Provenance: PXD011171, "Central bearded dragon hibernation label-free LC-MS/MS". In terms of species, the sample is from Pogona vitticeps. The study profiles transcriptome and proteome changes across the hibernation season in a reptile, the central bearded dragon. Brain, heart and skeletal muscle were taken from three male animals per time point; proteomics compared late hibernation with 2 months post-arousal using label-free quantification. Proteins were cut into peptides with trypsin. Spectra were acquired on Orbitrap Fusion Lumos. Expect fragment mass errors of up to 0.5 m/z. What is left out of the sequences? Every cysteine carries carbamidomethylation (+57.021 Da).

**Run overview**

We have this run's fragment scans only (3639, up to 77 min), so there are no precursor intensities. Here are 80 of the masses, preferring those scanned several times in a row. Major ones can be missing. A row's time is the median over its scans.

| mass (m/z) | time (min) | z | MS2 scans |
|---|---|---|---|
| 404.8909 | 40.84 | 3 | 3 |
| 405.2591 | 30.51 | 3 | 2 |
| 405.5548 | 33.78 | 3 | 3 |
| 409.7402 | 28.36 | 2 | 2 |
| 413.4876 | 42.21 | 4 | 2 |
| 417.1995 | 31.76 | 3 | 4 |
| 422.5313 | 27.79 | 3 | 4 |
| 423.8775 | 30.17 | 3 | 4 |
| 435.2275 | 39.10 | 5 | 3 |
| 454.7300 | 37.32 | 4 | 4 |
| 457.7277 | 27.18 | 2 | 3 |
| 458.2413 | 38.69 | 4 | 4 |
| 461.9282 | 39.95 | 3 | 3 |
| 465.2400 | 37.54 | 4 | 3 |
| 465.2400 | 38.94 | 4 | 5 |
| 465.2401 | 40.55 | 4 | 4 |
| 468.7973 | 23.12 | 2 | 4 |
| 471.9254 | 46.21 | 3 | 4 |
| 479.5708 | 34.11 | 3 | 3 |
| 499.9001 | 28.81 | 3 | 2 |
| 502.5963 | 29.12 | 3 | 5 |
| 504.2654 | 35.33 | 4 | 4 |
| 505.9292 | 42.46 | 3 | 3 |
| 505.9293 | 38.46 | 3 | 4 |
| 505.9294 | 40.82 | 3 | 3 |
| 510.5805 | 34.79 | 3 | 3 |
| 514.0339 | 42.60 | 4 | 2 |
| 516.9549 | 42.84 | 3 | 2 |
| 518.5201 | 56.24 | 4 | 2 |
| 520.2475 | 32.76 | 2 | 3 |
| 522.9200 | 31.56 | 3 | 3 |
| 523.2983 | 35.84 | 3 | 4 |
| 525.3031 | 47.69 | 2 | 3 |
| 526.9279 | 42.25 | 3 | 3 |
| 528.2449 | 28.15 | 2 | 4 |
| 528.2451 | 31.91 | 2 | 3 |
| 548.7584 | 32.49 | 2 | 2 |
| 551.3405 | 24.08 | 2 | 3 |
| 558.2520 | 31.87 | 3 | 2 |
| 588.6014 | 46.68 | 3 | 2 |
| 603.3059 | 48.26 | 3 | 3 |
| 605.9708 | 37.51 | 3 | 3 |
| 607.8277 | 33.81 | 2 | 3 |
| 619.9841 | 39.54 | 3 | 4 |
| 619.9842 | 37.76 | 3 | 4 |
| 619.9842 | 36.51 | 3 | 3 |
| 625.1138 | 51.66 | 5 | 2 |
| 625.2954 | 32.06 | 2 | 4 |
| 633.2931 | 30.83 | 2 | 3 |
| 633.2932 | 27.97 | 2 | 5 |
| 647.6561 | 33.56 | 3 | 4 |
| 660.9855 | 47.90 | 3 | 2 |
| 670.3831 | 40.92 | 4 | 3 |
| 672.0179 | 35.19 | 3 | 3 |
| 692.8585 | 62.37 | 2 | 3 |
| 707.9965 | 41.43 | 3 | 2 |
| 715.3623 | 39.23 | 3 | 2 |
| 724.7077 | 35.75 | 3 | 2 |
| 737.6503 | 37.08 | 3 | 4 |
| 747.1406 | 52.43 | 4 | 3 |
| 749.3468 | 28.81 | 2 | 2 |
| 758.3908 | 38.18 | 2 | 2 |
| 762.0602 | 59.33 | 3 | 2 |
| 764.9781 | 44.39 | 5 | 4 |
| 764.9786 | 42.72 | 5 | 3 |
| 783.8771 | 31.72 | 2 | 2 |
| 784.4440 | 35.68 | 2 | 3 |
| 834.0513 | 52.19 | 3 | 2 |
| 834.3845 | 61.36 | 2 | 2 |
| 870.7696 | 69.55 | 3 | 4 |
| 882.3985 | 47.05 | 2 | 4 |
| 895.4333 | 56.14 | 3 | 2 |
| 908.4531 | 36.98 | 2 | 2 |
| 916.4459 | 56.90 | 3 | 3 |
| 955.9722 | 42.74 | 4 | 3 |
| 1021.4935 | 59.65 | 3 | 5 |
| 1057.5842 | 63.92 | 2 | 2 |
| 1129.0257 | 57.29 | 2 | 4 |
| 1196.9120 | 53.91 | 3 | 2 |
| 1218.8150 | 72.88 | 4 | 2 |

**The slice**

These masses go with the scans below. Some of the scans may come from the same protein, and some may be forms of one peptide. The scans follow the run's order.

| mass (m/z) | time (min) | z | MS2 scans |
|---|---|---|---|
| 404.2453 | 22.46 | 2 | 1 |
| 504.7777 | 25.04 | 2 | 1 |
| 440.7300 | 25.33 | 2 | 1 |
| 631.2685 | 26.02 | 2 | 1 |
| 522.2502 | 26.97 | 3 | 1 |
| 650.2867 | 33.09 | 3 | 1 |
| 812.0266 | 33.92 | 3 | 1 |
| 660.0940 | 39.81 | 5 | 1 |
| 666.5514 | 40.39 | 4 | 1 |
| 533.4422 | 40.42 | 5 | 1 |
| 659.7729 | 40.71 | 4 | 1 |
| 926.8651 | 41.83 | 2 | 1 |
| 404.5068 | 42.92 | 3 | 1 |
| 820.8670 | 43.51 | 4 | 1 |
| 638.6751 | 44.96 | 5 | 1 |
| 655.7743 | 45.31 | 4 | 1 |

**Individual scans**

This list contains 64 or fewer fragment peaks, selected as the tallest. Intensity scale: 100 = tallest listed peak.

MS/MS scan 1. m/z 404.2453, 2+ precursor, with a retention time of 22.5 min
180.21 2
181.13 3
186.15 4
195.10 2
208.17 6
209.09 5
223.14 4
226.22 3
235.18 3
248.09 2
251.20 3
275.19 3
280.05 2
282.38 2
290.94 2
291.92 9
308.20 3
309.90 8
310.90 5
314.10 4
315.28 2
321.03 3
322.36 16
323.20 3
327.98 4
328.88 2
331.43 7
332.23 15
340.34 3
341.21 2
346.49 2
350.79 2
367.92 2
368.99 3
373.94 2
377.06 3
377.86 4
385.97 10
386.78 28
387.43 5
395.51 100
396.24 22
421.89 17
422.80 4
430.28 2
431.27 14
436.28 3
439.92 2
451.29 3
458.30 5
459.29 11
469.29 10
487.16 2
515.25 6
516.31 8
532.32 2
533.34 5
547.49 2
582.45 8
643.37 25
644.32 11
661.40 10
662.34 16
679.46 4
Matched peaks: y2 +KK (275.19), y3 +G (332.23), y4 +H (469.29), y5 +L (582.45), y5²⁺ (291.92), y6 +P (679.46), b2 +QP (226.22), b5 +LHG (533.34), b6 +K (661.40), y6-NH3 (662.34), b2-H2O (208.17), b4-H2O (458.30), b4-NH3 (459.29), b5-H2O (515.25), b5-NH3 (516.31), b6-H2O (643.37), precursor-H2O²⁺ (395.51)
Candidate peptides:
#1 QPLHGKK: 90%

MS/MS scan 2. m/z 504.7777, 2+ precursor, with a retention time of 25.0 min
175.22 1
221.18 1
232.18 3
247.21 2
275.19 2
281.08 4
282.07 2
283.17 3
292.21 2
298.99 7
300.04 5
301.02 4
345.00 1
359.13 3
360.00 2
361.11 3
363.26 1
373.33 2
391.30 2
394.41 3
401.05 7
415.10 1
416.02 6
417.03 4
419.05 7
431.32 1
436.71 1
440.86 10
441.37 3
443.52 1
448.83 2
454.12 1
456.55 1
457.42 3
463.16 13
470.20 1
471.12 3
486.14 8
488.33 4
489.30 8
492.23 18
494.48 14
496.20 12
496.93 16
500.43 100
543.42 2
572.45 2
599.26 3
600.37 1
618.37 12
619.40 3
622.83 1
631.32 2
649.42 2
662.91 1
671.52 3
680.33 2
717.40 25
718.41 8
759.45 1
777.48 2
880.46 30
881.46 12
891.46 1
Matched peaks: y2 +GR (232.18), y3 +E (361.11), y4 +K (489.30), y5 +E (618.37), y6 +V (717.40), y7 +Y (880.46), y7²⁺ (440.86), b2 +KY (292.21), b2-NH3 (275.19), a4 (492.23), y5 isotope (619.40), y6 isotope (718.41), y7 isotope (881.46)
Candidate peptides:
#1 KYVEKEGR: 99%

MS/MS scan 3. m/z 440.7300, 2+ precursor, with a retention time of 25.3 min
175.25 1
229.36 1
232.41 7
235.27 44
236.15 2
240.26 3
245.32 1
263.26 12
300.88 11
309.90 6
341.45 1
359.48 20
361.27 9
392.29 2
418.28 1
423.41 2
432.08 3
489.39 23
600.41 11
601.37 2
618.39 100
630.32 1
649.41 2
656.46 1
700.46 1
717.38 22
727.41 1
Against scan 2, the neutral mass is about 128.10 Da lighter. Shared peaks include scan 2's y2, y3, y4, y5 and y6.
Matched peaks: y1 +R (175.25), y2 +G (232.41), y3 +E (361.27), y4 +K (489.39), y5 +E (618.39), y5²⁺ (309.90), y6 +V (717.38), y6²⁺ (359.48), b2 +YV (263.26), b5 +EKE (649.41), y5-H2O (600.41), y5-H2O²⁺ (300.88), a2 (235.27), precursor-H2O²⁺ (432.08)
Candidate peptides:
#1 YVEKEGR: 99%

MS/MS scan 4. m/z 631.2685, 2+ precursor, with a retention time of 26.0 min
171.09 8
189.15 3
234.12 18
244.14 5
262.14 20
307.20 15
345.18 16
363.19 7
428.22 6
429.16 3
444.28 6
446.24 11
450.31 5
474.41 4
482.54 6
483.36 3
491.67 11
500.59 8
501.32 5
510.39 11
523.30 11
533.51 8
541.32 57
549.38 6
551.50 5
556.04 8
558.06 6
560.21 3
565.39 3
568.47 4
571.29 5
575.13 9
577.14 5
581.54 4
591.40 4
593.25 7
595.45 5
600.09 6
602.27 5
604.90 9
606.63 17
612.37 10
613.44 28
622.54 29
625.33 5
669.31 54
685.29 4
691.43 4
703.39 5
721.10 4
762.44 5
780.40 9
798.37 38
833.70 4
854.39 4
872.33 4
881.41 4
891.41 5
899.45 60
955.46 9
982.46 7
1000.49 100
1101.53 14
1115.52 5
Matched peaks: y2 +CK (307.20), y3 +H (444.28), y4 +P (541.32), y5 +A (612.37), y6 +G (669.31), y7 +E (798.37), y8 +T (899.45), y8²⁺ (450.31), y9 +T (1000.49), y10 +T (1101.53), y10²⁺ (551.50), b2 +CT (262.14), b3 +T (363.19), b5 +TE (593.25), b9 (955.46), b10 +C (1115.52), y4-H2O (523.30), y7-H2O (780.40), y8-H2O (881.41), y9-H2O (982.46), b2-H2O (244.14), b3-H2O (345.18), b4-H2O (446.24), b7-H2O (703.39), a2 (234.12), precursor-H2O²⁺ (622.54)
Candidate peptides:
#1 CTTTEGAPHCK: 99%

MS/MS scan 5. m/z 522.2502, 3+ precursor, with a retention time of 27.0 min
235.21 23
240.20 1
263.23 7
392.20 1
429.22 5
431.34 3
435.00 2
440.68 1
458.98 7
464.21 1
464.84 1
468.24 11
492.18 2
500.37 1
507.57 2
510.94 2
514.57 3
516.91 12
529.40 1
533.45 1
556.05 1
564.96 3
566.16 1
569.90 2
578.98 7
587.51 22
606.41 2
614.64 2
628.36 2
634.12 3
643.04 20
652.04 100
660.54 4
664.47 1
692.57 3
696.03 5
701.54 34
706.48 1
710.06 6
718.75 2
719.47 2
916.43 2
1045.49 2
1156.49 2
Relative to scan 3, this peptide measures about 684.28 Da heavier. Recurring here: scan 3's b2. Moved by the same mass, divided by the ion's charge: scan 3's y2 to 916.43 (y7 here), y3 to 1045.49 (y8 here), y5²⁺ to 652.04 (y10²⁺ here), y6²⁺ to 701.54 (y11²⁺ here).
Matched peaks: y7 (916.43), y7²⁺ (458.98), y8 +E (1045.49), y9²⁺ +K (587.51), y10²⁺ +E (652.04), y11²⁺ +V (701.54), y11³⁺ (468.24), b2 +YV (263.23), b10²⁺ (660.54), b11²⁺ +V (710.06), y10-H2O²⁺ (643.04), y11-H2O²⁺ (692.57), a2 (235.21)
Candidate peptides:
#1 YVEKEGRHCCVK: 99%

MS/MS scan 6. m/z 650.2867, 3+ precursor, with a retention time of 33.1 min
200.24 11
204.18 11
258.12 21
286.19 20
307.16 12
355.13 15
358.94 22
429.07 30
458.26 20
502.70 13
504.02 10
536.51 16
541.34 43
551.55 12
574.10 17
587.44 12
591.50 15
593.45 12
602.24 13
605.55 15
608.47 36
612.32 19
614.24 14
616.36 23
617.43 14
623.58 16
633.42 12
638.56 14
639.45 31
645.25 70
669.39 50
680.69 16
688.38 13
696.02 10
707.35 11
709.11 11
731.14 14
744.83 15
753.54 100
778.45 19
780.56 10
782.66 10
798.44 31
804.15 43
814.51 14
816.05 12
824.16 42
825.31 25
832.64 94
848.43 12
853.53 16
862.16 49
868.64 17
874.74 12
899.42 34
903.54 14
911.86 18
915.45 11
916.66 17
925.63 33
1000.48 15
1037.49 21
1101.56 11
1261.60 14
Relative to scan 4, the neutral mass is about 687.32 Da heavier. Shared peaks include scan 4's y4, y5, y6, y7, y8, y9, y10 and y10²⁺.
Matched peaks: y2 +CK (307.16), y4 +PH (541.34), y5 +A (612.32), y6 +G (669.39), y7 +E (798.44), y8 +T (899.42), y9 +T (1000.48), y10 +T (1101.56), y10²⁺ (551.55), y11 +C (1261.60), y14²⁺ +CNK (832.64), y15²⁺ +W (925.63), b2 +VW (286.19), b5 +CNK (688.38), b6 +C (848.43), b13²⁺ (753.54), a2 (258.12)
Candidate peptides:
#1 VWCNKCTTTEGAPHCK: 99%

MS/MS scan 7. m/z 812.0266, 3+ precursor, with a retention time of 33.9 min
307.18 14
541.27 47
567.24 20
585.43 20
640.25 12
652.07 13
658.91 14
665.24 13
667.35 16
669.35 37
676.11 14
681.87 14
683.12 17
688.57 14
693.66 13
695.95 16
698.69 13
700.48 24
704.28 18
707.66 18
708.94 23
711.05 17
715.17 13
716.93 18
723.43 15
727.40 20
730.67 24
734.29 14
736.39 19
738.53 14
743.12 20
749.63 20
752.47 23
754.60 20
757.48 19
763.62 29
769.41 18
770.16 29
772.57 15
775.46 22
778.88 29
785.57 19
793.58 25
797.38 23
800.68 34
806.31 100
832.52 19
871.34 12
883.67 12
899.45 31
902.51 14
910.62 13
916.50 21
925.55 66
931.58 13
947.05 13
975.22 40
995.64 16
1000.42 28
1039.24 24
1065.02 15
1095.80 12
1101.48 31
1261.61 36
Relative to scan 6, the neutral mass is about 485.22 Da heavier. Recurring here: scan 6's y4, y6, y8, y9, y10, y11, y14²⁺ and y15²⁺.
Matched peaks: y2 +CK (307.18), y4 +PH (541.27), y6 +GA (669.35), y8 +TE (899.45), y9 +T (1000.42), y10 +T (1101.48), y11 +C (1261.61), y13²⁺ +NK (752.47), y14²⁺ +C (832.52), y15²⁺ +W (925.55), y16²⁺ +V (975.22), y17²⁺ +K (1039.24), b5 (585.43), b10²⁺ (667.35), b14²⁺ (883.67), b11-H2O²⁺ (708.94), precursor-H2O³⁺ (806.31)
Candidate peptides:
#1 ENNKVWCNKCTTTEGAPHCK: 99%

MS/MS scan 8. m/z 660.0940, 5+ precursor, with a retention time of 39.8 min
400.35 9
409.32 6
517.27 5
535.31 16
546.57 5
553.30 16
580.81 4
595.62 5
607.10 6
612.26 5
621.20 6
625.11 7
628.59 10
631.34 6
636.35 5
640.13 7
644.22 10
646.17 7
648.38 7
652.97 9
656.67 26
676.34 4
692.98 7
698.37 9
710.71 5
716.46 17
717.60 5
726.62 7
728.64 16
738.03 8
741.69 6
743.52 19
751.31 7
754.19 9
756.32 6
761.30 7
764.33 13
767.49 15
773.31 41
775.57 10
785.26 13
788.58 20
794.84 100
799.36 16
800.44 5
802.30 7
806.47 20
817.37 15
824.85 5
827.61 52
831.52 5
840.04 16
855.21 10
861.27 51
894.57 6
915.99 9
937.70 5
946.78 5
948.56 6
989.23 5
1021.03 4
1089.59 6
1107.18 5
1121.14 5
Matched peaks: y11²⁺ (728.64), y14²⁺ +RFD (937.70), y18³⁺ (775.57), y19³⁺ +G (794.84), y20³⁺ +V (827.61), y21³⁺ +T (861.27), b6 (553.30), b7 +Y (716.46), b8 +T (817.37), b6-H2O (535.31), b7-H2O (698.37), b8-H2O (799.36), precursor-H2O⁵⁺ (656.67), b7 isotope (717.60), b8-H2O isotope (800.44)
Candidate peptides:
#1 HSGPSSYTVGTM[Oxidation]SDRFDCHYCRQPLHGK: 90%

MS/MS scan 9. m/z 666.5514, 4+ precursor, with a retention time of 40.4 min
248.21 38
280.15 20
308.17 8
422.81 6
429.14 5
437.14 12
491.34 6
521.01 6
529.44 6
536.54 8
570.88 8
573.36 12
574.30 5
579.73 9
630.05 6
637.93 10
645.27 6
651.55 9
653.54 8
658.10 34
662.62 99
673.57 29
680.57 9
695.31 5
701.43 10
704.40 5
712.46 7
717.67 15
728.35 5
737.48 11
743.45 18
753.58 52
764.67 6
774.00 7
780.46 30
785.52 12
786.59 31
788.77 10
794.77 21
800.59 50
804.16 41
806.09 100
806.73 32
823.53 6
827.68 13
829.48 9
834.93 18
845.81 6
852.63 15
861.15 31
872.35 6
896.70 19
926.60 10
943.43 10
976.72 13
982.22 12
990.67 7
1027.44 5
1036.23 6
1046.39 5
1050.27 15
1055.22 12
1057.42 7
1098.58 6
Matched peaks: y2 +TK (248.21), y5 +GAD (491.34), y7 +PI (701.43), y8 +K (829.48), y10²⁺ +CR (573.36), y11²⁺ +E (637.93), y12²⁺ +A (673.57), y13²⁺ +C (753.58), y14²⁺ +T (804.16), y14³⁺ (536.54), y15²⁺ +N (861.15), y16²⁺ +A (896.70), y17²⁺ +C (976.72), y17³⁺ (651.55), y18²⁺ +F (1050.27), b2 +CF (308.17), b3 +E (437.14), b5 +KF (712.46), b6 +C (872.35), b7 +A (943.43), b8 +N (1057.42), b8²⁺ (529.44), b9²⁺ +T (579.73), b15²⁺ (982.22), b20³⁺ (806.09), a2 (280.15)
Candidate peptides:
#1 CFEKFCANTCAECRKPIGADTK: 99%

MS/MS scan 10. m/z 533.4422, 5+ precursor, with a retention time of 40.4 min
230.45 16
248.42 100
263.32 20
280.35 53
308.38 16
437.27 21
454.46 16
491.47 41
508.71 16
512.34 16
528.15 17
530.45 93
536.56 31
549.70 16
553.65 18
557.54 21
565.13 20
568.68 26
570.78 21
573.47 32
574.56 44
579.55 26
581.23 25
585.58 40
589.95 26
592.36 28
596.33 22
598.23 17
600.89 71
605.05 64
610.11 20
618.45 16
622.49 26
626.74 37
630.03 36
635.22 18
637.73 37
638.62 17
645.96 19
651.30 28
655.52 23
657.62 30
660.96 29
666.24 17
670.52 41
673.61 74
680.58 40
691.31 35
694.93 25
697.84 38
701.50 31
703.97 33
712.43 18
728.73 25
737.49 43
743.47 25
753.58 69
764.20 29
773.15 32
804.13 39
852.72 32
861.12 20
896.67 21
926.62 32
Same neutral mass as scan 9, at another charge and at about the same time. Shared peaks include that scan's y5, y7, y12²⁺, y13²⁺, y14²⁺, y14³⁺, y15²⁺ and y16²⁺.
Matched peaks: y2 +TK (248.42), y5 +GAD (491.47), y7 +PI (701.50), y12²⁺ (673.61), y13²⁺ +C (753.58), y14²⁺ +T (804.13), y14³⁺ (536.56), y15²⁺ +N (861.12), y15³⁺ (574.56), y16²⁺ +A (896.67), y19³⁺ +KFC (743.47), b2 +CF (308.38), b3 +E (437.27), b5 +KF (712.43), a2 (280.35)
Candidate peptides:
#1 CFEKFCANTCAECRKPIGADTK: 99%

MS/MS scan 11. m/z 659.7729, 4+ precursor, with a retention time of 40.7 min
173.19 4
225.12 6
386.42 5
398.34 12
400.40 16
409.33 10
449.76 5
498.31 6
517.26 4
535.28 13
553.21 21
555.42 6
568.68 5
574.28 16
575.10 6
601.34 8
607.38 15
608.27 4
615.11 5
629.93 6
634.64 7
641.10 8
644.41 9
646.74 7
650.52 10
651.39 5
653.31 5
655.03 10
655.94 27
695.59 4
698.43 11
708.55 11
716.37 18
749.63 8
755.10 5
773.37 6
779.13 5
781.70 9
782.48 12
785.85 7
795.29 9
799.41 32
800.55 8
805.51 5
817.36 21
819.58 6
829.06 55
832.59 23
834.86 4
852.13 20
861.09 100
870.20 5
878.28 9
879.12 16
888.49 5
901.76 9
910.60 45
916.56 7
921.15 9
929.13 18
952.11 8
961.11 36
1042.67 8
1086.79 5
Relative to scan 8, this peptide measures about 660.37 Da lighter. Recurring here: scan 8's b6, b7 and b8. Shifted by that mass, divided by the ion's charge: scan 8's y11²⁺ to 398.34 (y5²⁺ here), y18³⁺ to 555.42 (y12³⁺ here), y19³⁺ to 574.28 (y13³⁺ here), y21³⁺ to 641.10 (y15³⁺ here).
Matched peaks: y3 +YCR (498.31), y5 +CH (795.29), y5²⁺ (398.34), y10²⁺ (708.55), y12²⁺ +TM[Oxidation] (832.59), y12³⁺ (555.42), y13²⁺ +G (861.09), y13³⁺ (574.28), y15²⁺ +TV (961.11), y15³⁺ (641.10), y16²⁺ +Y (1042.67), y19³⁺ +PSS (785.85), b2 +HS (225.12), b6 (553.21), b7 +Y (716.37), b8 +T (817.36), b8²⁺ (409.33), b9 +V (916.56), b13²⁺ (655.03), y15-H2O²⁺ (952.11), b6-H2O (535.28), b7-H2O (698.43), b8-H2O (799.41), a9 (888.49), y8²⁺ or y14³⁺ (607.38), y11²⁺ or b15-H2O²⁺ (781.70), y14²⁺ or y6 (910.60), b8-H2O isotope (800.55)
Candidate peptides:
#1 HSGPSSYTVGTM[Oxidation]SDRFDCHYCR: 99%

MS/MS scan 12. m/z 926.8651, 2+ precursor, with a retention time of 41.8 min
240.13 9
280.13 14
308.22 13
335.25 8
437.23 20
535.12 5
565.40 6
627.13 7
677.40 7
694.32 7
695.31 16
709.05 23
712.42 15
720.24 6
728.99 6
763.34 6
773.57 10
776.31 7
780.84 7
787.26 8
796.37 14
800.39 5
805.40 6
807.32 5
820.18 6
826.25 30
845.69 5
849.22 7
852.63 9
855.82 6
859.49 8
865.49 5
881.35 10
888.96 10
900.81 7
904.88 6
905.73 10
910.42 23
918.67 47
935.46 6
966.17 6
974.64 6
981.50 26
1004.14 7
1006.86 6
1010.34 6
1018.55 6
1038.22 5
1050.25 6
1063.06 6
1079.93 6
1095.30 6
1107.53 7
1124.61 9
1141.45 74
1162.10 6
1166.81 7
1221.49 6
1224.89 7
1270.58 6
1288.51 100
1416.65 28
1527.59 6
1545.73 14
Against scan 10, the neutral mass is about 810.46 Da lighter. Shared peaks include that scan's b2, b3 and b5.
Matched peaks: y2 +CR (335.25), y6 (796.37), y7 +N (910.42), y8 +A (981.50), y9 +C (1141.45), y10 +F (1288.51), y11 +K (1416.65), y11²⁺ (709.05), y12 +E (1545.73), y12²⁺ (773.57), b2 +CF (308.22), b3 +E (437.23), b4 +K (565.40), b5 +F (712.42), y5-H2O (677.40), y10-H2O (1270.58), y12-H2O (1527.59), b5-H2O (694.32), a2 (280.13), y5 or b5-NH3 (695.31)
Candidate peptides:
#1 CFEKFCANTCAECR: 99%

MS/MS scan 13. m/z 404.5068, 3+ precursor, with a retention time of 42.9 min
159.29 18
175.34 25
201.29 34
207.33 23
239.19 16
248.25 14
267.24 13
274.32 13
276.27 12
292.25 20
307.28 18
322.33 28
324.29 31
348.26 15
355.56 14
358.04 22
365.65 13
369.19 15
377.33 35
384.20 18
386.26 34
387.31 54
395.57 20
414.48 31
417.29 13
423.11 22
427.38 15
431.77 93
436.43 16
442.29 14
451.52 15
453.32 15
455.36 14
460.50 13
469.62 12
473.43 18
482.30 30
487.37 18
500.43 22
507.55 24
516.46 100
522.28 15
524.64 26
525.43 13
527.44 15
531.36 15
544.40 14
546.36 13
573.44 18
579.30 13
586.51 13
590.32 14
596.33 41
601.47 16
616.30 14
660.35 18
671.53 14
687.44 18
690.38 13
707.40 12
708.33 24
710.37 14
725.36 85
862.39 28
Matched peaks: y2 +FR (322.33), y3 +C (482.30), y4 +N (596.33), y5 +E (725.36), y6 +H (862.39), y6²⁺ (431.77), b3 +YWH (487.37), b4 +E (616.30), b5²⁺ +N (365.65), immonium W (159.29)
Candidate peptides:
#1 YWHENCFR: 99%

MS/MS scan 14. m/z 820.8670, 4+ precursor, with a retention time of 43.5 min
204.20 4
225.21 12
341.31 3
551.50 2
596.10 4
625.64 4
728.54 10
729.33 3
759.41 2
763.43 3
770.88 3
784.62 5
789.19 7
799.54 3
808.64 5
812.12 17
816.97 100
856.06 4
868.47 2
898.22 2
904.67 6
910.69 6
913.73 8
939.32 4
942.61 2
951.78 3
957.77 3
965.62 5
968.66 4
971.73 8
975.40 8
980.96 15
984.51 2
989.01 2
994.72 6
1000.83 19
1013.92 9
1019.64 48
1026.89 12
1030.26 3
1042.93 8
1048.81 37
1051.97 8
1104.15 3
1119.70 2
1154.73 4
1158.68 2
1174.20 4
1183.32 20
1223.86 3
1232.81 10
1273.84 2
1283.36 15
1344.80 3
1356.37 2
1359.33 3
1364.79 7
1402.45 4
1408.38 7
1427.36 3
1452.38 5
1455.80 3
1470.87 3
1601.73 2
Compared with scan 11, the neutral mass is about 644.38 Da heavier. The peaks in common include that scan's b2. Moved by the same mass, divided by the ion's charge: scan 11's y12²⁺ to 1154.73 (y18²⁺ here), y13²⁺ to 1183.32 (y19²⁺ here), y15²⁺ to 1283.36 (y21²⁺ here), y16²⁺ to 1364.79 (y22²⁺ here), y19³⁺ to 1000.83 (y25³⁺ here).
Matched peaks: y2 +GK (204.20), y3 +H (341.31), y5 +PL (551.50), y9 (1158.68), y11 +CH (1455.80), y11²⁺ (728.54), y17²⁺ (1104.15), y18²⁺ +T (1154.73), y19²⁺ +G (1183.32), y20²⁺ +V (1232.81), y21²⁺ +T (1283.36), y22²⁺ +Y (1364.79), y23²⁺ +S (1408.38), y25³⁺ +PS (1000.83), y26³⁺ +G (1019.64), y27³⁺ +S (1048.81), b2 +HS (225.21), b17²⁺ (913.73), b25²⁺ (1470.87), b25³⁺ (980.96), b26³⁺ +H (1026.89), y26-NH3³⁺ or y26-H2O³⁺ (1013.92), y27-NH3³⁺ or y27-H2O³⁺ (1042.93)
Candidate peptides:
#1 HSGPSSYTVGTMSDRFDCHYCRQPLHGK: 99%

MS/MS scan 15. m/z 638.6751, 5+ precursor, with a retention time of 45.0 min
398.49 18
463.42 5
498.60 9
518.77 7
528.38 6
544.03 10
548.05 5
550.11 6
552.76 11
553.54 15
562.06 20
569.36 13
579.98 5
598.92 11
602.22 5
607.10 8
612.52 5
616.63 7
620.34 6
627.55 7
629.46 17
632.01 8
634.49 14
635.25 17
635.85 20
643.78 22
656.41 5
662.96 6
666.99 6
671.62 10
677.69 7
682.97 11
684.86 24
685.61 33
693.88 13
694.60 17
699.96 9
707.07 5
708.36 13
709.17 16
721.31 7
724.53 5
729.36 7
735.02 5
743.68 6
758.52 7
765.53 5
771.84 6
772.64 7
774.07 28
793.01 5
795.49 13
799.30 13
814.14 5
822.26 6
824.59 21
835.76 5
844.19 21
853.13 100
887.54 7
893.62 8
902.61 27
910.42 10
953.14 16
Matched peaks: y4 (635.25), y5 +C (795.49), y6 +D (910.42), y10²⁺ (708.36), y12²⁺ +TM (824.59), y13²⁺ +G (853.13), y14²⁺ +V (902.61), y15²⁺ +T (953.14), b10²⁺ (562.06), b12²⁺ +YT (693.88), b14²⁺ +VG (771.84), b21³⁺ or y20³⁺ (799.30)
Candidate peptides:
#1 [Acetyl]-AYHRHSGPSSYTVGTMSDRFDCHYCR: 99%

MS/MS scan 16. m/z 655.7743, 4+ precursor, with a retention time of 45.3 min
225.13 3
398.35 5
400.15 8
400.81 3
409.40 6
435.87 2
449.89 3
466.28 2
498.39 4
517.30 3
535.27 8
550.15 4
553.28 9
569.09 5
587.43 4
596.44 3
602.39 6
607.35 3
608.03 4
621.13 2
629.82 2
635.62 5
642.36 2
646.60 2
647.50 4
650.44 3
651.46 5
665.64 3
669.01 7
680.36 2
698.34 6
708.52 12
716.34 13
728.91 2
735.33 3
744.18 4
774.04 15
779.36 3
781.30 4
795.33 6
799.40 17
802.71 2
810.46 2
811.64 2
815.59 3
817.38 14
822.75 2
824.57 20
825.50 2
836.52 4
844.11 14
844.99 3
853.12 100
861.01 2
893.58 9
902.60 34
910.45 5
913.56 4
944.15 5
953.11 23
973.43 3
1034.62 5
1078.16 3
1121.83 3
Relative to scan 11, the neutral mass is about 15.99 Da lighter. Shared peaks include that scan's b2, b6, b7, b8, y3 and y5. Shifted by that mass, divided by the ion's charge: scan 11's y12²⁺ to 824.57, y13²⁺ to 853.12, y15²⁺ to 953.11, y16²⁺ to 1034.62.
Matched peaks: y3 +YCR (498.39), y5 +CH (795.33), y6 +D (910.45), y11²⁺ (774.04), y12²⁺ +T (824.57), y13²⁺ +G (853.12), y14²⁺ +V (902.60), y15²⁺ +T (953.11), y16²⁺ +Y (1034.62), y17²⁺ +S (1078.16), b2 +HS (225.13), b5 +GPS (466.28), b6 +S (553.28), b7 +Y (716.34), b8 +T (817.38), b10 +VG (973.43), b17²⁺ (913.56), y13-H2O²⁺ (844.11), y14-H2O²⁺ (893.58), b6-H2O (535.27), b7-H2O (698.34), y10²⁺ or b19³⁺ (708.52), b8-H2O or y20³⁺ (799.40)
Candidate peptides:
#1 HSGPSSYTVGTMSDRFDCHYCR: 99%

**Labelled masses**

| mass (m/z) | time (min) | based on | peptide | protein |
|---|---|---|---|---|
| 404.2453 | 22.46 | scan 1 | QPLHGKK | FHL1 |
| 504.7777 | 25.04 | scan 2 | KYVEKEGR | FHL1 |
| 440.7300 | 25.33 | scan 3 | YVEKEGR | FHL1 |
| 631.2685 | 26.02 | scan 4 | CTTTEGAPHCK | FHL1 |
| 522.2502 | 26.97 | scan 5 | YVEKEGRHCCVK | FHL1 |
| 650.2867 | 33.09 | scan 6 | VWCNKCTTTEGAPHCK | FHL1 |
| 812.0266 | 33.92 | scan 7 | ENNKVWCNKCTTTEGAPHCK | FHL1 |
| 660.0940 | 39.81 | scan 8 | HSGPSSYTVGTM[Oxidation]SDRFDCHYCRQPLHGK | FHL1 |
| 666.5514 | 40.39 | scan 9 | CFEKFCANTCAECRKPIGADTK | FHL1 |
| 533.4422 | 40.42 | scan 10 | CFEKFCANTCAECRKPIGADTK | FHL1 |
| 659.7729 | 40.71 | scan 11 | HSGPSSYTVGTM[Oxidation]SDRFDCHYCR | FHL1 |
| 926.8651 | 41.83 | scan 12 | CFEKFCANTCAECR | FHL1 |
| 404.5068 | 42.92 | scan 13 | YWHENCFR | FHL1 |
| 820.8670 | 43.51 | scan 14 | HSGPSSYTVGTMSDRFDCHYCRQPLHGK | FHL1 |
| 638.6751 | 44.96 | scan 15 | [Acetyl]-AYHRHSGPSSYTVGTMSDRFDCHYCR | FHL1 |
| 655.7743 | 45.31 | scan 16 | HSGPSSYTVGTMSDRFDCHYCR | FHL1 |

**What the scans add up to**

- Scans 1, 2, 3, 4, 5, 6, 7, 8, 9, 10, 11, 12, 13, 14, 15 and 16: 13 peptides of Four and a half LIM domains protein 1 (FHL1, A0A6J0V5X6). These scans cover residues 2-68, 76-83 and 100-119 of its 297 residues.